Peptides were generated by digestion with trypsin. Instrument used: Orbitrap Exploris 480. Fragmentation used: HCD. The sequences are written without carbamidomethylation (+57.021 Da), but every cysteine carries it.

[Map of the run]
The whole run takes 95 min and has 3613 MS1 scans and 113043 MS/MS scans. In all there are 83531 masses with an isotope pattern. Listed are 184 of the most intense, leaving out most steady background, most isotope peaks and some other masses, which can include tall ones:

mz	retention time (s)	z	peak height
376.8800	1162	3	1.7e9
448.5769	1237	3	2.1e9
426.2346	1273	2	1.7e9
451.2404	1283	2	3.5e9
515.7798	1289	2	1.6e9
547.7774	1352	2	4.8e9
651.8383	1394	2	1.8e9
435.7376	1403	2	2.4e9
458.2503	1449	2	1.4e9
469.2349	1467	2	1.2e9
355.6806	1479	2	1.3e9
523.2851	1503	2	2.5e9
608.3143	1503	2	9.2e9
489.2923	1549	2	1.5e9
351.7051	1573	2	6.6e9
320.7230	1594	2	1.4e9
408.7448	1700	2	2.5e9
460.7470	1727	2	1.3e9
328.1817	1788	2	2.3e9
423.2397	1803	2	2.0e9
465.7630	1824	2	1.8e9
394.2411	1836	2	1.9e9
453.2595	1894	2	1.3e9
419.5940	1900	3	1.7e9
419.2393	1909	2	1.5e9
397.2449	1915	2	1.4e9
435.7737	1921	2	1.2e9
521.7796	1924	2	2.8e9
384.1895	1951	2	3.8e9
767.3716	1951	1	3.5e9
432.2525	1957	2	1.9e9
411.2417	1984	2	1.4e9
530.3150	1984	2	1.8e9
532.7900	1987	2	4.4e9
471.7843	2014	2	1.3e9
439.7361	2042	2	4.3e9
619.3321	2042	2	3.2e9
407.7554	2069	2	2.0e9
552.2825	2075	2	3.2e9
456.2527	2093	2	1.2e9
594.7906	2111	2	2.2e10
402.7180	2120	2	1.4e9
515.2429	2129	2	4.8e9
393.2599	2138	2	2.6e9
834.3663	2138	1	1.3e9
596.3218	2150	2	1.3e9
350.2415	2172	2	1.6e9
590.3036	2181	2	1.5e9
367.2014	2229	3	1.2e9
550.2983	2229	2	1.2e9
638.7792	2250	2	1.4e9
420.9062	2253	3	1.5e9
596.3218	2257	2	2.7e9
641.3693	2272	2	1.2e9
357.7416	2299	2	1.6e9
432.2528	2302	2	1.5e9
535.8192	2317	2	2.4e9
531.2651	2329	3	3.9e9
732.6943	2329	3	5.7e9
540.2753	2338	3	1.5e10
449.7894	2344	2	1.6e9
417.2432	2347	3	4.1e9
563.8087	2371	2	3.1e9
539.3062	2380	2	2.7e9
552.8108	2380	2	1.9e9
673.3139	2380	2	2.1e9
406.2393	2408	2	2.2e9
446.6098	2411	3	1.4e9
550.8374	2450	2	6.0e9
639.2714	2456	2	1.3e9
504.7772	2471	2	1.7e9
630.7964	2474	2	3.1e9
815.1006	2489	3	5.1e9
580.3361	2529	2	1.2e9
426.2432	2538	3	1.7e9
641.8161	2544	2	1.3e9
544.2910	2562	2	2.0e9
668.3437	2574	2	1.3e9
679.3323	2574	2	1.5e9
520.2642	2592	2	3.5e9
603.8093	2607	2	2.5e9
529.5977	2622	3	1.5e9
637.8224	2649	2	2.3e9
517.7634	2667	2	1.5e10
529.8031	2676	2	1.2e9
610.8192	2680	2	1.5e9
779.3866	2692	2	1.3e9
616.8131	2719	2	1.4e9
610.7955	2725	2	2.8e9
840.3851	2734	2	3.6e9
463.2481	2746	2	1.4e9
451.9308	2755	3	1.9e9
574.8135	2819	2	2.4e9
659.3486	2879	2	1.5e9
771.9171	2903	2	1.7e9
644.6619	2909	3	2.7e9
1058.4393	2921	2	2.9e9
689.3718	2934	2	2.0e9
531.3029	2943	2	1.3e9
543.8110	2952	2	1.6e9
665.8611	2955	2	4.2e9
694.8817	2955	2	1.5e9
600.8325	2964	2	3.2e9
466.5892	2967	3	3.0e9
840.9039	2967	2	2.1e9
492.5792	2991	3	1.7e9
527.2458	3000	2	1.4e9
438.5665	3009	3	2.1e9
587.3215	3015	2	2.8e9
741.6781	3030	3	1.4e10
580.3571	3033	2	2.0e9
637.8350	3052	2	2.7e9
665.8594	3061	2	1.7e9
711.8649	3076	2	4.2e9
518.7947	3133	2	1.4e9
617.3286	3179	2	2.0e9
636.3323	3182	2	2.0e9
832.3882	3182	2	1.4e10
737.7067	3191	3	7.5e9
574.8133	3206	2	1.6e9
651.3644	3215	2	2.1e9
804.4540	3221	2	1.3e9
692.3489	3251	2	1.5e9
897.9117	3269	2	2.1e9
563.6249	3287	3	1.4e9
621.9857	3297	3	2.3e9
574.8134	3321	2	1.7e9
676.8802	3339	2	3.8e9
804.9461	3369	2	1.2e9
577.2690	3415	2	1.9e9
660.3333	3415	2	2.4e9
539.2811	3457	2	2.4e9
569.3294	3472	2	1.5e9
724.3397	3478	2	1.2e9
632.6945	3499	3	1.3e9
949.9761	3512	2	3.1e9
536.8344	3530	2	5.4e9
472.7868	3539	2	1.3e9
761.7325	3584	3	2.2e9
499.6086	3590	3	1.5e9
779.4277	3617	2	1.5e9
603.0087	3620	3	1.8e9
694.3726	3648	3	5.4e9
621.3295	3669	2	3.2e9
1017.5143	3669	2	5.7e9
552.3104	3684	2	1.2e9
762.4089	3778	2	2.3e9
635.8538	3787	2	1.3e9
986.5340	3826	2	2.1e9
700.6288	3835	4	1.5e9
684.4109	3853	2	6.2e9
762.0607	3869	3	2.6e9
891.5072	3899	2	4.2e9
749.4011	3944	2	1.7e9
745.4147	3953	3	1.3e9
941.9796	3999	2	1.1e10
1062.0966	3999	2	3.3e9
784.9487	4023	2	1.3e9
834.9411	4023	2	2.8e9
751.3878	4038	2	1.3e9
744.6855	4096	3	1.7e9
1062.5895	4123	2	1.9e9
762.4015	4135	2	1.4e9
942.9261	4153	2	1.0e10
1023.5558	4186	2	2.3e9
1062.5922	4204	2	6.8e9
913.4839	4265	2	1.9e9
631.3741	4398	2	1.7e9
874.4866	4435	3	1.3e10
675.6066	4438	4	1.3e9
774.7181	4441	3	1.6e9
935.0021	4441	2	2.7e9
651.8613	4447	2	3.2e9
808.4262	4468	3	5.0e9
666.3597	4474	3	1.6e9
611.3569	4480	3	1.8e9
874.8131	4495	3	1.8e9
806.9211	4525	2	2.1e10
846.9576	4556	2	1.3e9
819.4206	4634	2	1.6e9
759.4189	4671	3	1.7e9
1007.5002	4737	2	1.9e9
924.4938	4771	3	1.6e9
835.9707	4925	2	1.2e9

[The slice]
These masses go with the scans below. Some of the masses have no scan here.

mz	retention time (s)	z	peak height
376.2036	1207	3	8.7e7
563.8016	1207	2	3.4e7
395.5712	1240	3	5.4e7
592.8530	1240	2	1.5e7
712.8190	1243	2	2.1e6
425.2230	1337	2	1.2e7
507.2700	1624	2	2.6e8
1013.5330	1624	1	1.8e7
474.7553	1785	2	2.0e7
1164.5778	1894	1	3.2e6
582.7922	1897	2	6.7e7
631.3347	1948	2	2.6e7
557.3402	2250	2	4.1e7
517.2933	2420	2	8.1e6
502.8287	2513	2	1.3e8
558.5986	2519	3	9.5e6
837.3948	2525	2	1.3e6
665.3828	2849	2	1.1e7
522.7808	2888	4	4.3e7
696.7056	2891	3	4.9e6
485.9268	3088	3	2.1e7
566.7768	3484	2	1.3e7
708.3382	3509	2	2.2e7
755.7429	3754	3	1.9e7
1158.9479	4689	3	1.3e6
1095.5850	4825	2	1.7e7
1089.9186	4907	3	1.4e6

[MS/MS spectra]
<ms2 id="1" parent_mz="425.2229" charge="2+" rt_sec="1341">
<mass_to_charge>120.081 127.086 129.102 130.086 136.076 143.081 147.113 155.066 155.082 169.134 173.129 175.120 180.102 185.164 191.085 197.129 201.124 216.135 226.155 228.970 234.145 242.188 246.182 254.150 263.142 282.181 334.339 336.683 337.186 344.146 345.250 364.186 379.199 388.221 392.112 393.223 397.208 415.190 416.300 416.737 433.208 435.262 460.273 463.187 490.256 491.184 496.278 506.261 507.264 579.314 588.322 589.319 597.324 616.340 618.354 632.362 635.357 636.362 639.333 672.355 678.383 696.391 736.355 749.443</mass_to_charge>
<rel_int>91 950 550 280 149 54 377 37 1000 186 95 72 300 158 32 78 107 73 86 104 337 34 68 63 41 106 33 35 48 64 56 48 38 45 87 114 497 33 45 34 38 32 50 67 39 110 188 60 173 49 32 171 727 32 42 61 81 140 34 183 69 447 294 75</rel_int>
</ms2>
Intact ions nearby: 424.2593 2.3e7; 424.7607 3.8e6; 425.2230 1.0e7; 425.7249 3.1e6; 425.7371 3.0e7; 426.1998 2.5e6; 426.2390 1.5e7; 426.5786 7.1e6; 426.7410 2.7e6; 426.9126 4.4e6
Top candidate: IM[Oxidation]EDVVK, probability 90%
Ions assigned:
129.102: y1-H2O
147.113: y1
736.355: y6
130.086: y1-NH3
672.355: y6-CH4SO
589.319: y5
393.223: precursor-CH4SO++
197.129: b2-CH4SO
246.182: y2
345.250: y3
460.273: y4
639.333: b6-CH4SO

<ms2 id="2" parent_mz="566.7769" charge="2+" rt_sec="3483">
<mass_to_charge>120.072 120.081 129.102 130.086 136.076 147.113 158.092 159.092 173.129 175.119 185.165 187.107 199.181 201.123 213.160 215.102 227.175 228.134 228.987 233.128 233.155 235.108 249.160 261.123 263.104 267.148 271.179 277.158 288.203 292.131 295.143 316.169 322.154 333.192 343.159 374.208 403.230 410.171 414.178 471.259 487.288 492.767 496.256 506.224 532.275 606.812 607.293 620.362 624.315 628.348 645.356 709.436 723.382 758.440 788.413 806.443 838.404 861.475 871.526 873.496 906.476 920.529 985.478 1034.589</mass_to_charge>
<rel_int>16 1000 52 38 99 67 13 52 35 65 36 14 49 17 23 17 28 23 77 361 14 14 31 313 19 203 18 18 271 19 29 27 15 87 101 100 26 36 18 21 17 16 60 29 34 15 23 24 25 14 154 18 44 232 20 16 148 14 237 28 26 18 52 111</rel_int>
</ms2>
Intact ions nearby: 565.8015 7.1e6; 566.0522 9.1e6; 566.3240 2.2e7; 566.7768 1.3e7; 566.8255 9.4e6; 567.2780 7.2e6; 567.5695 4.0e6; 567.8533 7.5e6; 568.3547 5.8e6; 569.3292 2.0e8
Top candidate: FFDVQYWK, probability 99%
Ions assigned:
120.081: imm. F
267.148: a2
838.404: y6
343.159: internal DVQ
136.076: imm. Y
333.192: y2
147.113: y1
496.256: y3
129.102: y1-H2O
159.092: imm. W
985.478: y7
723.382: y5
130.086: y1-NH3
410.171: b3
506.224: internal DVQY
295.143: b2
316.169: y2-NH3
624.315: y4
607.293: y4-NH3
228.134: internal VQ
292.131: internal QY
263.104: internal FD
215.102: internal DV
235.108: internal FD-CO
187.107: internal DV-CO

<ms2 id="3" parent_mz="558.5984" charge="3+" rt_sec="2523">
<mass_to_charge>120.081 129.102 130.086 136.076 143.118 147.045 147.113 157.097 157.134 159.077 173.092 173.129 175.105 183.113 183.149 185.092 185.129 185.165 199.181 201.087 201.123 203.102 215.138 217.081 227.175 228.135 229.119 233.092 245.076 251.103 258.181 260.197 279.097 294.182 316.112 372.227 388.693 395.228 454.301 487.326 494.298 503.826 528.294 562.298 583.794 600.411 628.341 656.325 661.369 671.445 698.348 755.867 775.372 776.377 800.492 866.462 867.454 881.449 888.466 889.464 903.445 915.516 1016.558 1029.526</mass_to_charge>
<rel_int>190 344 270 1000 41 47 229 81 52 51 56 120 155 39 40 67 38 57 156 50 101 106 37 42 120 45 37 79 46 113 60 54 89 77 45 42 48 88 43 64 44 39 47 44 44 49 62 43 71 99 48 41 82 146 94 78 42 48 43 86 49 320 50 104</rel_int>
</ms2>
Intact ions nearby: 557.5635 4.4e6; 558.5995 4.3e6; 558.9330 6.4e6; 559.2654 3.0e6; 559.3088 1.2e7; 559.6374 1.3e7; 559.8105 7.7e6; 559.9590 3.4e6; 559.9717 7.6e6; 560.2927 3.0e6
Top candidate: YDATGHYGDSIVTFK, probability 99%
Ions assigned:
136.076: imm. Y
129.102: y1-H2O
130.086: y1-NH3
147.113: y1
120.081: imm. F
251.103: a2
1029.526: y9
279.097: b2
395.228: y3
866.462: y8
294.182: y2
698.348: y13++
583.794: y10++
494.298: y4
755.867: y14++

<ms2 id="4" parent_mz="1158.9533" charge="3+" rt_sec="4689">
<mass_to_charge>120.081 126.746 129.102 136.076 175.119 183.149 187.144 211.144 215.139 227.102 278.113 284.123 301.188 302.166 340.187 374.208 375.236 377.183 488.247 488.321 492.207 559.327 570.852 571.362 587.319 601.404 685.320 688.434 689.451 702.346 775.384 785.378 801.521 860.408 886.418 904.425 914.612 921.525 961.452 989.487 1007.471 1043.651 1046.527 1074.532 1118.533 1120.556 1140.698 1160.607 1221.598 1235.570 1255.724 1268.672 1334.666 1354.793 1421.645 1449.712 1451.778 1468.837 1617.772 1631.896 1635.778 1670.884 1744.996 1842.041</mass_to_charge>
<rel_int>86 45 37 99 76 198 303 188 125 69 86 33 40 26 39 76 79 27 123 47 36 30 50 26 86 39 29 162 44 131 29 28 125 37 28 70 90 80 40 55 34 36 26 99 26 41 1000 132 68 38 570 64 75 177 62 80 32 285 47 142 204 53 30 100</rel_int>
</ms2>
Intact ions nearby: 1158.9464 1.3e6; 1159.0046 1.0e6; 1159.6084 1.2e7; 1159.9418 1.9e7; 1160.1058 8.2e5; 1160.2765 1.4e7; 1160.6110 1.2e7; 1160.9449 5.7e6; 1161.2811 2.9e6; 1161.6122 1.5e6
Top candidate: VLSTDEKEGLFLDGEPLYNVDPELLSLLSLR, probability 90%
Ions assigned:
1140.698: y10
1255.724: y11
1468.837: y13
183.149: internal PL-CO
211.144: internal PL
1354.793: y12
688.434: y6
1631.896: y14
702.346: internal PLYNVD
801.521: y7
1842.041: y16
136.076: imm. Y
914.612: y8
587.319: internal PLYNV
278.113: internal YN
120.081: imm. F
921.525: y16++
375.236: y3
175.119: y1
374.208: internal PLY
227.102: internal EP
570.852: y10++
488.321: y4
601.404: y5
340.187: internal EPL
492.207: internal YNVD
1043.651: y9
284.123: internal GEP
1744.996: y15
377.183: internal YNV

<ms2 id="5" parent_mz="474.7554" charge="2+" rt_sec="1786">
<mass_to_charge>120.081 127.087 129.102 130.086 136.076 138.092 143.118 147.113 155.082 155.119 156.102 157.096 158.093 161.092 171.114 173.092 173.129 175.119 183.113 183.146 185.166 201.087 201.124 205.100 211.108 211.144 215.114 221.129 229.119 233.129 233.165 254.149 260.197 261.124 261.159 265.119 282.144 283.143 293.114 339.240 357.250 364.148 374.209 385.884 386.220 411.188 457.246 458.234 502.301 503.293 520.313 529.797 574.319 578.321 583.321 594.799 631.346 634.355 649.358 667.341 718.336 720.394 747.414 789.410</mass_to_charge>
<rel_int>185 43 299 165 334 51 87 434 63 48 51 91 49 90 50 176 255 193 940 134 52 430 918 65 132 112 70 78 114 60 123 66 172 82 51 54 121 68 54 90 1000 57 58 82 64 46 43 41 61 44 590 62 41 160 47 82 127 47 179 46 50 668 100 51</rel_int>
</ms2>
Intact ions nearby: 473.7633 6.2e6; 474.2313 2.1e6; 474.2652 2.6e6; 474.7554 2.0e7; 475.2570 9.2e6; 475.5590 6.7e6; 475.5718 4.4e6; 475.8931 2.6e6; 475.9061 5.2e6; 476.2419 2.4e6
Top candidate: EVAEYPLK, probability 99%
Ions assigned:
357.250: y3
201.124: a2
720.394: y6
520.313: y4
147.113: y1
201.087: internal AE
136.076: imm. Y
129.102: y1-H2O
649.358: y5
173.092: internal AE-CO
260.197: y2
130.086: y1-NH3
211.108: b2-H2O
631.346: y5-H2O
282.144: b3-H2O
229.119: b2
211.144: internal PL
339.240: y3-H2O
143.118: internal VA-CO
261.124: internal YP
502.301: y4-H2O
233.129: internal YP-CO
374.209: internal YPL
364.148: internal AEY
293.114: internal EY
265.119: internal EY-CO
171.114: internal VA
411.188: b4-H2O
503.293: y4-NH3

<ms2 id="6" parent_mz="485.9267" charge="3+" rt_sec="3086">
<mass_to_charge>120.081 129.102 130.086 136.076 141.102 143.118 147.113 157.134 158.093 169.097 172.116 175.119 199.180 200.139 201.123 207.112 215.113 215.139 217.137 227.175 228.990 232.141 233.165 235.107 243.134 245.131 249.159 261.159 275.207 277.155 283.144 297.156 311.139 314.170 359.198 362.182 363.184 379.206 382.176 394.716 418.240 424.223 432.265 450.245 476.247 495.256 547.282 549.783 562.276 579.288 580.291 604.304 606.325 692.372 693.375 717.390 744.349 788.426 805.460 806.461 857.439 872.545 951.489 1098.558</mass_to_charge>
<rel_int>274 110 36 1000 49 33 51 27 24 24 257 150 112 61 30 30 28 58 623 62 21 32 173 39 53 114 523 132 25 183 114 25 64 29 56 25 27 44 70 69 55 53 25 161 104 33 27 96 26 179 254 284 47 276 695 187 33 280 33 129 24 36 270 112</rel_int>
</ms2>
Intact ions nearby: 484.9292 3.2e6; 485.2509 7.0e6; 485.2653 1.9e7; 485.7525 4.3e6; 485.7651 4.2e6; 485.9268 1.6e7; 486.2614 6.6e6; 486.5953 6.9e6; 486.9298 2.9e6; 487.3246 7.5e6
Top candidate: MIIFYAIGEKDR, probability 99%
Ions assigned:
136.076: imm. Y
217.137: a2
604.304: y5
788.426: y7
120.081: imm. F
951.489: y8
717.390: y6
233.165: internal IF-CO
175.119: y1
261.159: internal IF
245.131: b2
283.144: internal FY-CO
199.180: internal II-CO
1098.558: y9
476.247: y8++
549.783: y9++
382.176: internal FYA
394.716: y7++
311.139: internal FY
227.175: internal II
359.198: y6++
418.240: y3
424.223: internal IFY
606.325: y10++
235.107: internal YA
495.256: internal IFYA
207.112: internal YA-CO
547.282: y4
158.093: y1-NH3

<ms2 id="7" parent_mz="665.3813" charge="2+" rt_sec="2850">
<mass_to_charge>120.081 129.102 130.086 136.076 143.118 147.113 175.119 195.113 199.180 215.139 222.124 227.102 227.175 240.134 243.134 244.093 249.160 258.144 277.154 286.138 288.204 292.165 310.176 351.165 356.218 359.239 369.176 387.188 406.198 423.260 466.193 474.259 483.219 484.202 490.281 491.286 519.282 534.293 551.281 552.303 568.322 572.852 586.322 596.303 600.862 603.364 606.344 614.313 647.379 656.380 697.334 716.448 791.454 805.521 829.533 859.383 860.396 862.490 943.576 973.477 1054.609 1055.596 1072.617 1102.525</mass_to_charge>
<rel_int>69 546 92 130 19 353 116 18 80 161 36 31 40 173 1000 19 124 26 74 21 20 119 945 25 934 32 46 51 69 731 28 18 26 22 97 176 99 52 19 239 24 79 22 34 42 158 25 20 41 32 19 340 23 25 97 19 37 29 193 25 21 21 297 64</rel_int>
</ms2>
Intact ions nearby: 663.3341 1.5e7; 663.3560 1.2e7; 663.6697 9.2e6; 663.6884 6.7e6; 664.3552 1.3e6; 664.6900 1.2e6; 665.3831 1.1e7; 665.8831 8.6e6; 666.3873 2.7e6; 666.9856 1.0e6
Top candidate: no peptide assigned

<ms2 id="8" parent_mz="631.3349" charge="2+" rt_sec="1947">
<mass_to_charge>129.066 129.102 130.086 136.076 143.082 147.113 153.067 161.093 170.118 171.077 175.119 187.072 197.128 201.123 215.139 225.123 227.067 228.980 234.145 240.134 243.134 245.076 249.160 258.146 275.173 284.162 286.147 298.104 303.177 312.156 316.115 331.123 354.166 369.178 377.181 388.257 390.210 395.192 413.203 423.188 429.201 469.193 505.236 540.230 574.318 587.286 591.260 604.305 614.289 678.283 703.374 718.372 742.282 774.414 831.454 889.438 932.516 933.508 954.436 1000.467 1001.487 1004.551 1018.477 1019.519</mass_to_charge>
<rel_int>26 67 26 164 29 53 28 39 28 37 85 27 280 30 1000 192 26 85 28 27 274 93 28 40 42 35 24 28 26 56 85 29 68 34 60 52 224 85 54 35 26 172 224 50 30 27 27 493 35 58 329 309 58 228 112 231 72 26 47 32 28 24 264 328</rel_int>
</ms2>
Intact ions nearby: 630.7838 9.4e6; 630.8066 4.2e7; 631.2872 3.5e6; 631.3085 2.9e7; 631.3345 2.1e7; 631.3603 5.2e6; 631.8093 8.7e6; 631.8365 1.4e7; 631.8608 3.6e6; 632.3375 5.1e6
Top candidate: EISTLSGGELQK, probability 99%
Ions assigned:
215.139: a2
1019.519: y10
718.372: y7
243.134: b2
225.123: b2-H2O
831.454: y8
932.516: y9
129.102: y1-H2O
312.156: b3-H2O
413.203: b4-H2O
147.113: y1
388.257: y3
275.173: y2
258.146: y2-NH3
574.318: y5
331.123: internal SGGE
130.086: y1-NH3

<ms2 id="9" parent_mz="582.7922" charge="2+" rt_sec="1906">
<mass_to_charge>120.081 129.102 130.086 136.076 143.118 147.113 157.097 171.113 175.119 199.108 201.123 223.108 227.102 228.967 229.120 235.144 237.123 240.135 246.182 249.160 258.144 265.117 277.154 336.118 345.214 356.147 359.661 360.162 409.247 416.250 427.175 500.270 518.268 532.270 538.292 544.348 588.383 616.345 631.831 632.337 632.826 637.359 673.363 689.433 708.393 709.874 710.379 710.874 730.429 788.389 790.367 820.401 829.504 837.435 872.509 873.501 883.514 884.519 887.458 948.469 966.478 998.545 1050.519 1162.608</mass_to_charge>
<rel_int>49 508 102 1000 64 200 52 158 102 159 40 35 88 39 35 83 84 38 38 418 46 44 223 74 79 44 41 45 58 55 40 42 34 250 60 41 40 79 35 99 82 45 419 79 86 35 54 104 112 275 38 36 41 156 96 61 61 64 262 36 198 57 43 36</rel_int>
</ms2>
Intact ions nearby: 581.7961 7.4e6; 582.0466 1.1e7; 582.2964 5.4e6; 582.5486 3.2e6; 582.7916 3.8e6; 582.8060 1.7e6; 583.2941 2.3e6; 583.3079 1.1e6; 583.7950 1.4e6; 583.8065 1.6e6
Top candidate: TPEEAVEYVK, probability 99%
Ions assigned:
136.076: imm. Y
129.102: y1-H2O
532.270: y9++
147.113: y1
966.478: y8
199.108: b2
171.113: a2
837.435: y7
130.086: y1-NH3
708.393: y6
538.292: y4
409.247: y3
637.359: y5
356.147: internal PEE
246.182: y2
948.469: y8-H2O
820.401: y7-NH3

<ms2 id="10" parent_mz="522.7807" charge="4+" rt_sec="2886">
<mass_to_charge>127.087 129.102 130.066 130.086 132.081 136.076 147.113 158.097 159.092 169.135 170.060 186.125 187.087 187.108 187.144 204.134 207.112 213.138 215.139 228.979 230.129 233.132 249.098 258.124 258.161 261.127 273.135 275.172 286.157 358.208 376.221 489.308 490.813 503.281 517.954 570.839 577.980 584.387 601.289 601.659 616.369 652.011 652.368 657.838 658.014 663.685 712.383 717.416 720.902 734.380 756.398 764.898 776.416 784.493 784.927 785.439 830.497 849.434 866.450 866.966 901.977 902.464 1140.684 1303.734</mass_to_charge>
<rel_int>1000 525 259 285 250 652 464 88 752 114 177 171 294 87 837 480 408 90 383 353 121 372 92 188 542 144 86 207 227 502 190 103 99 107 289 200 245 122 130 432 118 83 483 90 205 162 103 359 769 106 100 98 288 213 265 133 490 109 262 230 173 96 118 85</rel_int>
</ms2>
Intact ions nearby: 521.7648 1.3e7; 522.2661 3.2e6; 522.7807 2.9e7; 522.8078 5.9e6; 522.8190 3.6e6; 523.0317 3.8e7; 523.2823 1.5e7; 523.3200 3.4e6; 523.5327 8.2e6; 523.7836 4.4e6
Top candidate: VWAYQHYGIRPDILTAGK, probability 99%
Ions assigned:
187.144: internal LT-CO
720.902: y13++
159.092: imm. W
136.076: imm. Y
258.161: a2
129.102: y1-H2O
358.208: y4-H2O
652.368: y12++
204.134: y2
147.113: y1
601.659: y16+++
215.139: internal LT
717.416: y7
776.416: y14-NH3++
130.086: y1-NH3
784.927: y14++
866.450: y15++
577.980: y15+++
286.157: b2
275.172: y3
570.839: y11++
376.221: y4
258.124: internal WA
901.977: y16++
186.125: y2-H2O
663.685: y17+++
584.387: y6-H2O
230.129: internal WA-CO
1140.684: y11
712.383: y13-NH3++
489.308: y5
187.108: y2-NH3
1303.734: y12

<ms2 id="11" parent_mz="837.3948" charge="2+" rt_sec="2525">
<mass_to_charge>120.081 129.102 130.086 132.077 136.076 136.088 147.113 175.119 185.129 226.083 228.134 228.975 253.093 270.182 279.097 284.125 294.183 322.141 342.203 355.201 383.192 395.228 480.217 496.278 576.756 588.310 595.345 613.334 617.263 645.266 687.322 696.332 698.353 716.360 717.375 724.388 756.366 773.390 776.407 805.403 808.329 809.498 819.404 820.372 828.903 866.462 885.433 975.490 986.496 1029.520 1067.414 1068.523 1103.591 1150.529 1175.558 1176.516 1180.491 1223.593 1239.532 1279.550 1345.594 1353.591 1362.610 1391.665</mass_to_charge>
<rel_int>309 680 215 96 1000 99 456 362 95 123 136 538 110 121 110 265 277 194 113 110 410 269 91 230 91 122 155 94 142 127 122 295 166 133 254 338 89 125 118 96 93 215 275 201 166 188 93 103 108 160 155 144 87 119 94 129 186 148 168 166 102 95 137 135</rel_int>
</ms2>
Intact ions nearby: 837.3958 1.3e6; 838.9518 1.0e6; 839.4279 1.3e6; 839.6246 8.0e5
Same neutral mass as scan 3, in a different charge state and at about the same time. Shared peaks include that scan's b2, y1, y2, y3, y8, y9 and y13++.
Top candidate: YDATGHYGDSIVTFK, probability 99%
Ions assigned:
136.076: imm. Y
129.102: y1-H2O
147.113: y1
120.081: imm. F
294.183: y2
395.228: y3
130.086: y1-NH3
322.141: a3
866.462: y8
1180.491: b11
1279.550: b12
698.353: y13++
1029.520: y9
1067.414: b10
1223.593: y11
1362.610: b13-H2O
645.266: b6
279.097: b2
808.329: b7

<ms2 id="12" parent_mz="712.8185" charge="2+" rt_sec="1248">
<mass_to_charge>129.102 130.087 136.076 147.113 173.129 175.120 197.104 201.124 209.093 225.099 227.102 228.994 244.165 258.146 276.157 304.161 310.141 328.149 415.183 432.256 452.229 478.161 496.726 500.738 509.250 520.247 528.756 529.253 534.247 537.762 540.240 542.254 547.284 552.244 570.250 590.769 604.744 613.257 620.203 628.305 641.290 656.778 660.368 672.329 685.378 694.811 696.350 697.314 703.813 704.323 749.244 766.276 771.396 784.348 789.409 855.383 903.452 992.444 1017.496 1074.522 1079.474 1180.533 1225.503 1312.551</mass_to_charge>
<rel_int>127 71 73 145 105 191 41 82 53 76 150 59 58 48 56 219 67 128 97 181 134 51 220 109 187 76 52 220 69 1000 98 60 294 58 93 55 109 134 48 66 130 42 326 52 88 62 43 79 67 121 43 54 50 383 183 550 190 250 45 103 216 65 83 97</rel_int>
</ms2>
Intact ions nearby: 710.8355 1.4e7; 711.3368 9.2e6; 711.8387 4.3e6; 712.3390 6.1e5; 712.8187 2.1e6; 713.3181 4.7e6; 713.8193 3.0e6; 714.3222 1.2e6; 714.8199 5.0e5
Top candidate: [Acetyl]-TTTSHASYTEER, probability 99%
Ions assigned:
855.383: y7
784.348: y6
992.444: b9
496.726: b9++
304.161: y2
1079.474: y9
175.120: y1
227.102: b2-H2O
641.290: b6
328.149: b3-H2O
540.240: y9++
415.183: b4-H2O
570.250: b5
697.314: y5
136.076: imm. Y
534.247: y4
703.813: precursor-H2O++
1180.533: y10
542.254: a5
552.244: b5-H2O
590.769: y10++

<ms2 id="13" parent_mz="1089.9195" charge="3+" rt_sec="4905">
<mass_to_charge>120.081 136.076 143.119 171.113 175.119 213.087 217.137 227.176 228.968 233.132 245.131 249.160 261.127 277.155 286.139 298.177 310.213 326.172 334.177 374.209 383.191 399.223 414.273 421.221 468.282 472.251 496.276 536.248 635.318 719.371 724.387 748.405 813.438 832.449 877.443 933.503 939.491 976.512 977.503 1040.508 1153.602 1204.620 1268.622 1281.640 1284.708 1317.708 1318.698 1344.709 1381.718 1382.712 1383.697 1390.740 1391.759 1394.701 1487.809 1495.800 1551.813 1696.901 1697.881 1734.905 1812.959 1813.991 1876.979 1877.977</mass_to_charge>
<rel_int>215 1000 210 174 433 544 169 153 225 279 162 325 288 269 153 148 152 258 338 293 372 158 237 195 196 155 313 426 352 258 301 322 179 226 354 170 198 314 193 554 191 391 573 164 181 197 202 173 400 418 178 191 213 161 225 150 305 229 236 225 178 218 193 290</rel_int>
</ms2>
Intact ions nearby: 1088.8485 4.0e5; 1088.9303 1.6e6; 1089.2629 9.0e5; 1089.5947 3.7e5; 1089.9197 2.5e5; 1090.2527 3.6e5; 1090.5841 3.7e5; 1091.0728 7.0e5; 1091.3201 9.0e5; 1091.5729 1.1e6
Top candidate: AVYLSGGALTSSLGLPDIGIIDLYELVDM[Oxidation]VR isolated at M+1, probability 90%
Ions assigned:
136.076: imm. Y
1268.622: y10
1040.508: y8
213.087: internal PD
175.119: y1
536.248: y4
1382.712: y11 iso1
1381.718: y11
1204.620: y10-CH4SO
383.191: internal GLPD
877.443: y7
635.318: y5
334.177: b3
249.160: internal YL-CO
748.405: y6
976.512: y8-CH4SO
496.276: internal PDIGI
1551.813: y13
1877.977: y16 iso1
277.155: internal YL
326.172: internal LPD
719.371: b8
832.449: b9
1487.809: b16
143.119: a2
1317.708: y11-CH4SO
421.221: y3
1876.979: y16
1153.602: y9
1390.740: b15
171.113: b2
933.503: b10
399.223: internal DIGI
472.251: y4-CH4SO
286.139: internal DIG
227.176: internal II

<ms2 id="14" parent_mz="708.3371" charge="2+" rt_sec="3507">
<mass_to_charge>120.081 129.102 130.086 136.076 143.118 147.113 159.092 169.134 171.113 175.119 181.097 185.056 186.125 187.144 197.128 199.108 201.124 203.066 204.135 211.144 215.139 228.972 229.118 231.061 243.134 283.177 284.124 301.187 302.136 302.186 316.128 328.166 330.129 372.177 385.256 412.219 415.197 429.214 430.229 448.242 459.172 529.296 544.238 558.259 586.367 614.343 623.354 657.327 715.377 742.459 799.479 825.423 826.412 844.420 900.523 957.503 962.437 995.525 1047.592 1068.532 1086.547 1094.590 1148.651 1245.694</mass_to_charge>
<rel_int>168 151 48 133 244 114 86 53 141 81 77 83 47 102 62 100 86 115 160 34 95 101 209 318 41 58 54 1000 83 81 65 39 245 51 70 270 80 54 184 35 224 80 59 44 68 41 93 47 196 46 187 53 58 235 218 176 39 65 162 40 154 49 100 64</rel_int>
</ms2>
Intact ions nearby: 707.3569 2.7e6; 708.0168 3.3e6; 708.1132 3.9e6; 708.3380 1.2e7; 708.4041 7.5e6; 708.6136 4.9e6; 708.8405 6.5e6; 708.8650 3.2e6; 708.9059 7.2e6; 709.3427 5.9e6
Top candidate: DDVEIEWVEPGK, probability 99%
Ions assigned:
301.187: y3
231.061: b2
412.219: y4-H2O
330.129: b3
844.420: y7
459.172: b4
229.118: internal VE
715.377: y6
430.229: y4
957.503: y8
204.135: y2
1086.547: y9
129.102: y1-H2O
203.066: a2
147.113: y1
215.139: internal EI-CO
159.092: imm. W
201.124: internal VE-CO
302.136: a3
529.296: y5
415.197: internal EWV
316.128: internal EW
544.238: internal EWVE
826.412: y7-H2O
283.177: y3-H2O
284.124: internal EPG
429.214: internal IEW
372.177: internal EIE
130.086: y1-NH3
186.125: y2-H2O
558.259: internal EIEW
243.134: internal EI
1068.532: y9-H2O

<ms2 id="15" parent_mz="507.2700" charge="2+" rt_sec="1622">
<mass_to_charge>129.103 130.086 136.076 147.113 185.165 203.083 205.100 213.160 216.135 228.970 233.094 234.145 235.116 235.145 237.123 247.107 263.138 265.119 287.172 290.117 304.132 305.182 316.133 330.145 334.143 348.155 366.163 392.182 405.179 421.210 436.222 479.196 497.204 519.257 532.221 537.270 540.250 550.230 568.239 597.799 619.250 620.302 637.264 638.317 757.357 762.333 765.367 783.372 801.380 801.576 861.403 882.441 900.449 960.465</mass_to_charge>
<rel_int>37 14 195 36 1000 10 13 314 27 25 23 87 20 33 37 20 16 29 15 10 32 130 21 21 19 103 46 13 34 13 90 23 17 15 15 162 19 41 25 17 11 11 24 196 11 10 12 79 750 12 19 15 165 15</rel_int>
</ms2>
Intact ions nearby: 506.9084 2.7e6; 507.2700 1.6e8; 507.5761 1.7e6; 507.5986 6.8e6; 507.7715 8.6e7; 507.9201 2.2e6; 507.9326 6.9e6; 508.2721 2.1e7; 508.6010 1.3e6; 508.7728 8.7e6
Top candidate: IVYTTMASK, probability 99%
Ions assigned:
185.165: a2
801.380: y7
213.160: b2
638.317: y6
136.076: imm. Y
900.449: y8
537.270: y5
305.182: y3
348.155: internal YTT-H2O
436.222: y4
234.145: y2
783.372: y7-H2O
366.163: internal YTT
237.123: internal YT-CO
129.103: y1-H2O
147.113: y1
405.179: internal TTMA
235.145: internal VY-CO
304.132: internal TMA
265.119: internal YT
216.135: y2-H2O
233.094: internal TM
316.133: internal TTM-H2O
247.107: internal YT-H2O
334.143: internal TTM
497.204: internal YTTM
263.138: internal VY
287.172: y3-H2O
882.441: y8-H2O
519.257: y5-H2O
130.086: y1-NH3
205.100: internal TM-CO
620.302: y6-H2O
203.083: internal MA
290.117: internal MAS

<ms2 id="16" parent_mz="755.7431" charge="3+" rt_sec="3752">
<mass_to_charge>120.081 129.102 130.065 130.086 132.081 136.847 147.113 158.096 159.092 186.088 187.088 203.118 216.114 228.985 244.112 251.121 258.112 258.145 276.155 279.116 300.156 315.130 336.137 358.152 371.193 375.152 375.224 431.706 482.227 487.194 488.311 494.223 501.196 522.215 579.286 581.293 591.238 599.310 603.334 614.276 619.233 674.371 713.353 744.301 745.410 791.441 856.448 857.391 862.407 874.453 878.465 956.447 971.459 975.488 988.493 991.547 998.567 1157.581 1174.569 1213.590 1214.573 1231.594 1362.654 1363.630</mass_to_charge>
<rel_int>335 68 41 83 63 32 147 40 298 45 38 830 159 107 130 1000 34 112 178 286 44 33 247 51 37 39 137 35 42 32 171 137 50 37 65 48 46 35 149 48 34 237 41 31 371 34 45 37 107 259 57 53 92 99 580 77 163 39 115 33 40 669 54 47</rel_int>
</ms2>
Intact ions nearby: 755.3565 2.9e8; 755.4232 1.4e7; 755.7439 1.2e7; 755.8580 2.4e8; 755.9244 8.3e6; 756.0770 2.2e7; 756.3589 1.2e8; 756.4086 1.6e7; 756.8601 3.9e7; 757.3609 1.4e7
Top candidate: RYAESSPALVTVISPIVGYDK, probability 90%
Ions assigned:
147.113: y1
862.407: b8
975.488: b9
130.086: y1-NH3
991.547: y9
129.102: y1-H2O
878.465: y8
581.293: y5
482.227: y4
1157.581: b11-H2O
431.706: b8++
791.441: y7
Likely interfering peptide: FMGWNEAADLVEK, charge 2, m/z 755.36; its peaks: y2 276.155, b2 279.116, b3 336.137, y3 375.224, y4 488.311, b4 522.215, y5 603.334, y6 674.371, y7 745.410, y8 874.453, y9 988.493, y10 1174.569, y11 1231.594

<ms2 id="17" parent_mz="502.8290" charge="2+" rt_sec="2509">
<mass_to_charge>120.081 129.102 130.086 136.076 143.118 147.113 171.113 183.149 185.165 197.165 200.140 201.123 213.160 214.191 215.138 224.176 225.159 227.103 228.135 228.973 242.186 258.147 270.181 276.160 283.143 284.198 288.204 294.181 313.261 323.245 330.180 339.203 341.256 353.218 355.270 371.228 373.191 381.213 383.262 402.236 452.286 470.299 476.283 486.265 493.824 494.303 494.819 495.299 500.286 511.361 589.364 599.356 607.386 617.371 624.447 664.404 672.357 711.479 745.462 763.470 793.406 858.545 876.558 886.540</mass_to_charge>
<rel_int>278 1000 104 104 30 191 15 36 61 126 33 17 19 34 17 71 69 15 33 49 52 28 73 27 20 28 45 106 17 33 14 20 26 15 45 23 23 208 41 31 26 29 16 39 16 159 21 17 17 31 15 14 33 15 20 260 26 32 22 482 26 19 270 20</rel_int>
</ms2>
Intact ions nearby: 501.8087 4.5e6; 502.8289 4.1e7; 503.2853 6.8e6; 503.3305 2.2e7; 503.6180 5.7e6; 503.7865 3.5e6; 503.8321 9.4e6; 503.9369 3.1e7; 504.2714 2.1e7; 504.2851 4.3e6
Top candidate: KLVGILSFK, probability 99%
Ions assigned:
129.102: y1-H2O
763.470: y7
120.081: imm. F
876.558: y8
664.404: y6
381.213: y3
147.113: y1
494.303: y4
294.181: y2
130.086: y1-NH3
270.181: internal LVG
224.176: b2-H2O
225.159: b2-NH3
185.165: internal LV-CO
242.186: b2
214.191: a2
323.245: b3-H2O
607.386: y5
711.479: b7
511.361: b5
143.118: internal GI-CO
284.198: internal GIL
341.256: b3
371.228: internal GILS
745.462: y7-H2O
624.447: b6
858.545: b8
213.160: internal LV
313.261: a3
201.123: internal LS
493.824: precursor-H2O++
476.283: y4-H2O
589.364: y5-H2O
171.113: internal GI

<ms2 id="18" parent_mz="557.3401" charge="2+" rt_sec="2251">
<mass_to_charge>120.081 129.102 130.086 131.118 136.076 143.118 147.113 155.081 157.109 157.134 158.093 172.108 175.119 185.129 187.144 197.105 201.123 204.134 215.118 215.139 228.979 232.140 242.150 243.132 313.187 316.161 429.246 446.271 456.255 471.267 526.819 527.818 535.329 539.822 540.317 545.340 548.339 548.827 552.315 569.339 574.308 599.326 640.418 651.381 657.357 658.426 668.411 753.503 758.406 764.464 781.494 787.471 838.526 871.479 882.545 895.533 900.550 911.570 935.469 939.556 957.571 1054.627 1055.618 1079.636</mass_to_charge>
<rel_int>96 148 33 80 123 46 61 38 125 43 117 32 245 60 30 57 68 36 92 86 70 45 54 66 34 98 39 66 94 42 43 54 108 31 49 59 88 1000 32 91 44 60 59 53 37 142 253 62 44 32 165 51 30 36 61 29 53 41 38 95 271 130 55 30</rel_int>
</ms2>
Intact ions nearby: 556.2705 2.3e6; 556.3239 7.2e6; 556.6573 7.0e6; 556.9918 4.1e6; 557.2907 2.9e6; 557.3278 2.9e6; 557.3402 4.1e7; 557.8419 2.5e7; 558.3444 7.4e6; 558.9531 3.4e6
Top candidate: RVAELVK[Methyl]ER, probability 35%; RVAEVLK[Methyl]ER, probability 25%; RVAEVLKE[Methyl]R, probability 10%
Ions assigned for the first candidate:
548.827: precursor-NH3++
957.571: y8
668.411: b6
175.119: y1
658.426: y5
157.109: y1-H2O
158.093: y1-NH3
939.556: b8
456.255: b4
569.339: b5
548.339: precursor-H2O++
215.139: internal EL-CO
243.132: internal EL
446.271: y3
640.418: y5-H2O
545.340: y4
651.381: b6-NH3
787.471: y6
911.570: a8
429.246: y3-NH3
552.315: b5-NH3

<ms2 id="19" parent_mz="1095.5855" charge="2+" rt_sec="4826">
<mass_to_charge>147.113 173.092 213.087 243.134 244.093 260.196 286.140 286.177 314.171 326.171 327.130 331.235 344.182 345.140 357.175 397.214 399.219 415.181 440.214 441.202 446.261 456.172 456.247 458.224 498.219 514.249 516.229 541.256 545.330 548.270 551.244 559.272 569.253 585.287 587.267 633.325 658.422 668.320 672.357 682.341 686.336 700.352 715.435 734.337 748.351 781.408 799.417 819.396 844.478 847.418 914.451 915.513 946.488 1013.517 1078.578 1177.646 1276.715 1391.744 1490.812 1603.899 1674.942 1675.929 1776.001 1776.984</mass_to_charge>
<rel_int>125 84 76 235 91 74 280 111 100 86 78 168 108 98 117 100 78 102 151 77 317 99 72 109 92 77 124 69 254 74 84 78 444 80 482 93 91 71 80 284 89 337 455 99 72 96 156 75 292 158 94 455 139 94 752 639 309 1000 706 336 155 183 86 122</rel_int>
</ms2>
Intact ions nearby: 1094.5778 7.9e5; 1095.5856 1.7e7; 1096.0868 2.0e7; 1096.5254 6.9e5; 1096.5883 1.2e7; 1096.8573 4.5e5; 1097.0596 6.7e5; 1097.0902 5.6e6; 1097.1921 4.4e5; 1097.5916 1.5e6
Top candidate: GDLETALVDVVYAEGLVDALK, probability 99%
Ions assigned:
1391.744: y13
1078.578: y10
1490.812: y14
1177.646: y11
587.267: b6
715.435: y7
915.513: y9
569.253: b6-H2O
700.352: b7
1603.899: y15
446.261: y4
1276.715: y12
844.478: y8
682.341: b7-H2O
286.140: b3
545.330: y5
243.134: internal LE
331.235: y3
799.417: b8
1674.942: y16
147.113: y1
516.229: b5
286.177: internal TAL
344.182: internal LET
415.181: b4
314.171: internal VDV
781.408: b8-H2O
1013.517: b10
914.451: b9
498.219: b5-H2O
326.171: internal LET-H2O
173.092: internal TA
672.357: a7
559.272: a6
260.196: y2

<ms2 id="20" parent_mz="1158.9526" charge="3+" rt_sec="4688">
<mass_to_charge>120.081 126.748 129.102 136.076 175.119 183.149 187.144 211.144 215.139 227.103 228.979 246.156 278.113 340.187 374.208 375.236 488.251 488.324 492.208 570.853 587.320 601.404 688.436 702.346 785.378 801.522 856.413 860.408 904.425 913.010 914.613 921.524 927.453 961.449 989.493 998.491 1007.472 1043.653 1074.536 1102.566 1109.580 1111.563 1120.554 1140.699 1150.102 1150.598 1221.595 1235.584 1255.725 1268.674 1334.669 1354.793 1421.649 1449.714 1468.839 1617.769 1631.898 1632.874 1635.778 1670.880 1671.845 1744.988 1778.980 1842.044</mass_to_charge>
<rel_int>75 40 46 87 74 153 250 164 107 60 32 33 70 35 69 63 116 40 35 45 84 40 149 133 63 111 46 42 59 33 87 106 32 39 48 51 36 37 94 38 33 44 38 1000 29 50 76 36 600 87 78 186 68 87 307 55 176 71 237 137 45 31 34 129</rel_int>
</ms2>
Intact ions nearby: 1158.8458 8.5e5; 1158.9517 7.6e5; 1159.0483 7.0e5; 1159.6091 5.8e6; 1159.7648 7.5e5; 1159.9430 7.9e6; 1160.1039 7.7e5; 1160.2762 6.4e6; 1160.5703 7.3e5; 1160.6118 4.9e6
Same precursor as scan 4 and at about the same time. Recurring here: that scan's y10++, y11, y12, y13, y14, y15, y16 and y16++.
Top candidate: VLSTDEKEGLFLDGEPLYNVDPELLSLLSLR, probability 90%
Ions assigned:
1140.699: y10
1255.725: y11
1468.839: y13
1354.793: y12
1631.898: y14
211.144: internal PL
183.149: internal PL-CO
688.436: y6
702.346: internal PLYNVD
1842.044: y16
488.251: internal PLYN
801.522: y7
921.524: y16++
136.076: imm. Y
914.613: y8
587.320: internal PLYNV
120.081: imm. F
175.119: y1
278.113: internal YN
374.208: internal PLY
375.236: y3
227.103: internal EP
570.853: y10++
601.404: y5
488.324: y4
1043.653: y9
340.187: internal EPL
492.208: internal YNVD
913.010: y16-NH3++
1744.988: y15
Likely interfering peptide: AFMIISSLDDLLAAAPTPEDAR, charge 2, m/z 1159.09; its peaks: y2 246.156, y7 785.378, y8 856.413, y9 927.453, y10 998.491

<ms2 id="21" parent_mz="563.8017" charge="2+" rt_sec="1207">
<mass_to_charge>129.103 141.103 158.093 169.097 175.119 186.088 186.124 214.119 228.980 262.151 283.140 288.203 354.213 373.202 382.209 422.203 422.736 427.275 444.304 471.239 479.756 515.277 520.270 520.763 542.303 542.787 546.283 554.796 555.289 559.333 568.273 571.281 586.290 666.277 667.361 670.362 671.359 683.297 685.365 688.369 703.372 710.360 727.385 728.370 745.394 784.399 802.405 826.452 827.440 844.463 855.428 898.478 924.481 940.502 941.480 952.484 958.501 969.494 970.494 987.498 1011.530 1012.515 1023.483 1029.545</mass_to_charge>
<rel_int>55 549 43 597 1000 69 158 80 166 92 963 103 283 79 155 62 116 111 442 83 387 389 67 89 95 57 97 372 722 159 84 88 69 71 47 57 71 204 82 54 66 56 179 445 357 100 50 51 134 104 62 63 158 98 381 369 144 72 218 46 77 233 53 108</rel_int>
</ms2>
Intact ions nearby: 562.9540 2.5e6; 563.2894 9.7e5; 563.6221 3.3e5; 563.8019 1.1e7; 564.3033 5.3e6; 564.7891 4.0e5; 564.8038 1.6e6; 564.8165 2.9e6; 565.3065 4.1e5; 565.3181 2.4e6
Top candidate: PANVGEDLRR, probability 99%
Ions assigned:
175.119: y1
283.140: b3
555.289: precursor-NH3++
169.097: b2
141.103: a2
728.370: y6-NH3
444.304: y3
515.277: y9++
479.756: y8++
941.480: y8-NH3
554.796: precursor-H2O++
952.484: b9
745.394: y6
354.213: a4
1012.515: y9-NH3
683.297: b7
727.385: y6-H2O
559.333: y4
186.124: internal NV-CO
382.209: b4
958.501: y8
827.440: y7-NH3
422.736: y7++
427.275: y3-NH3
1029.545: y9
844.463: y7
940.502: y8-H2O
542.303: y4-NH3
568.273: b6
471.239: y8-NH3++
214.119: internal NV
373.202: y6++
1011.530: y9-H2O
666.277: b7-NH3
186.088: internal AN
422.203: b5-NH3
670.362: y5-H2O
688.369: y5
826.452: y7-H2O
158.093: y1-NH3

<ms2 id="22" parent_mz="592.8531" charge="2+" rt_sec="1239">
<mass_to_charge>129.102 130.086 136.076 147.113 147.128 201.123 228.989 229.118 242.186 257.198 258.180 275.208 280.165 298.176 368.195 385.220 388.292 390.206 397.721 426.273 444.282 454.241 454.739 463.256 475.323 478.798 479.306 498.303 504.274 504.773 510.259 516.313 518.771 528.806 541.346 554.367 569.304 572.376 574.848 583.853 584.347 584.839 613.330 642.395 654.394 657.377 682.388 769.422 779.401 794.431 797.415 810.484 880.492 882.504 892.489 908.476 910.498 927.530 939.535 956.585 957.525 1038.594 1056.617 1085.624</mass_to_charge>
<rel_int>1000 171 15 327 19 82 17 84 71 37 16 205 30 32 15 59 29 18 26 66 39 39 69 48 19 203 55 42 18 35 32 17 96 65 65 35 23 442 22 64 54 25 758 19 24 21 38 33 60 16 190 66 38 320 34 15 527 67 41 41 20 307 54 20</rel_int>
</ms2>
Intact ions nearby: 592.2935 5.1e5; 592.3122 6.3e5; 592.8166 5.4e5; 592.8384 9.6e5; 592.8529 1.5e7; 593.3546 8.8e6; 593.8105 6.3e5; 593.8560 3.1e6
Top candidate: VEIRDPSLKK, probability 90%; VERIDPSLKK, probability 5%
Two adjacent residues could be the other way round.
Ions assigned for the first candidate:
129.102: y1-H2O
613.330: b5
910.498: b8
572.376: y5
147.113: y1
882.504: a8
1038.594: b9
275.208: y2
478.798: y8++
797.415: b7
130.086: y1-NH3
229.118: b2
201.123: a2
242.186: internal LK
426.273: internal PSLK
583.853: precursor-H2O++
779.401: b7-H2O
385.220: internal IRD
498.303: b4
956.585: y8
257.198: y2-H2O
554.367: y5-H2O
892.489: b8-H2O
769.422: a7
298.176: internal PSL
280.165: internal PSL-H2O
388.292: y3
1085.624: y9
475.323: y4
390.206: b7-H2O++
258.180: y2-NH3

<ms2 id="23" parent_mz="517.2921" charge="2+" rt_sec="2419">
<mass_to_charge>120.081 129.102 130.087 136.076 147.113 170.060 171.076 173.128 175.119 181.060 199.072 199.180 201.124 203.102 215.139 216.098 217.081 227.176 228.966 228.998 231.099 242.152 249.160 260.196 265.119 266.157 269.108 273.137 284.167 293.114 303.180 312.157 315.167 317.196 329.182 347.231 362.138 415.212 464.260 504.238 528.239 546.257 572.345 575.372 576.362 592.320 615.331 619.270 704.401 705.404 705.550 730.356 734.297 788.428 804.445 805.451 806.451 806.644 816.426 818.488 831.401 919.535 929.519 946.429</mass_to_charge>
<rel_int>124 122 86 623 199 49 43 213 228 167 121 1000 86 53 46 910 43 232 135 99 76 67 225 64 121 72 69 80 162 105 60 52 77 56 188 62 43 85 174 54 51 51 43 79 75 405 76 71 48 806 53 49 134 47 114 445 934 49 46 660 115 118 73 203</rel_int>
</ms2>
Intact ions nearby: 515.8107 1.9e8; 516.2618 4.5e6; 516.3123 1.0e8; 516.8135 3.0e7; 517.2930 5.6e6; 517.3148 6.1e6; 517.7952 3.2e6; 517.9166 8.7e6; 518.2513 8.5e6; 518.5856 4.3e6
Top candidate: SQILQFAAR, probability 99%
Ions assigned:
216.098: b2
705.404: y6
818.488: y7
592.320: y5
175.119: y1
329.182: b3
464.260: y4
120.081: imm. F
199.072: b2-NH3
929.519: y8-NH3
317.196: y3
312.157: b3-NH3
788.428: b7

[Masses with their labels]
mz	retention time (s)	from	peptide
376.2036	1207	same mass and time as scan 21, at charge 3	PANVGEDLRR
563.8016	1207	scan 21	PANVGEDLRR
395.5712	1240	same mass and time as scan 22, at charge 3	VEIRDPSLKK
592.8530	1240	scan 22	VEIRDPSLKK
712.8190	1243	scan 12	[Acetyl]-TTTSHASYTEER
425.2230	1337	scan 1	IM[Oxidation]EDVVK
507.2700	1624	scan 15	IVYTTMASK
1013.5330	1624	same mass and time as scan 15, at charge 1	IVYTTMASK
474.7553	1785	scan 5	EVAEYPLK
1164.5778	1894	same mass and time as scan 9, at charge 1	TPEEAVEYVK
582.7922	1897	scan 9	TPEEAVEYVK
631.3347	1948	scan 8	EISTLSGGELQK
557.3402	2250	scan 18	RVAELVK[Methyl]ER (only a guess)
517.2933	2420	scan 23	SQILQFAAR
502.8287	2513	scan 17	KLVGILSFK
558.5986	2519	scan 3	YDATGHYGDSIVTFK
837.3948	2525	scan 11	YDATGHYGDSIVTFK
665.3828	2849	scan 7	unknown
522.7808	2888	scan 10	VWAYQHYGIRPDILTAGK
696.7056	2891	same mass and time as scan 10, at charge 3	VWAYQHYGIRPDILTAGK
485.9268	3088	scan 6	MIIFYAIGEKDR
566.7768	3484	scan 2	FFDVQYWK
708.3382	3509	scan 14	DDVEIEWVEPGK
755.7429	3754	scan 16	RYAESSPALVTVISPIVGYDK
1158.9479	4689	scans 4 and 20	VLSTDEKEGLFLDGEPLYNVDPELLSLLSLR
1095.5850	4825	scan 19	GDLETALVDVVYAEGLVDALK
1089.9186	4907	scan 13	AVYLSGGALTSSLGLPDIGIIDLYELVDM[Oxidation]VR isolated at M+1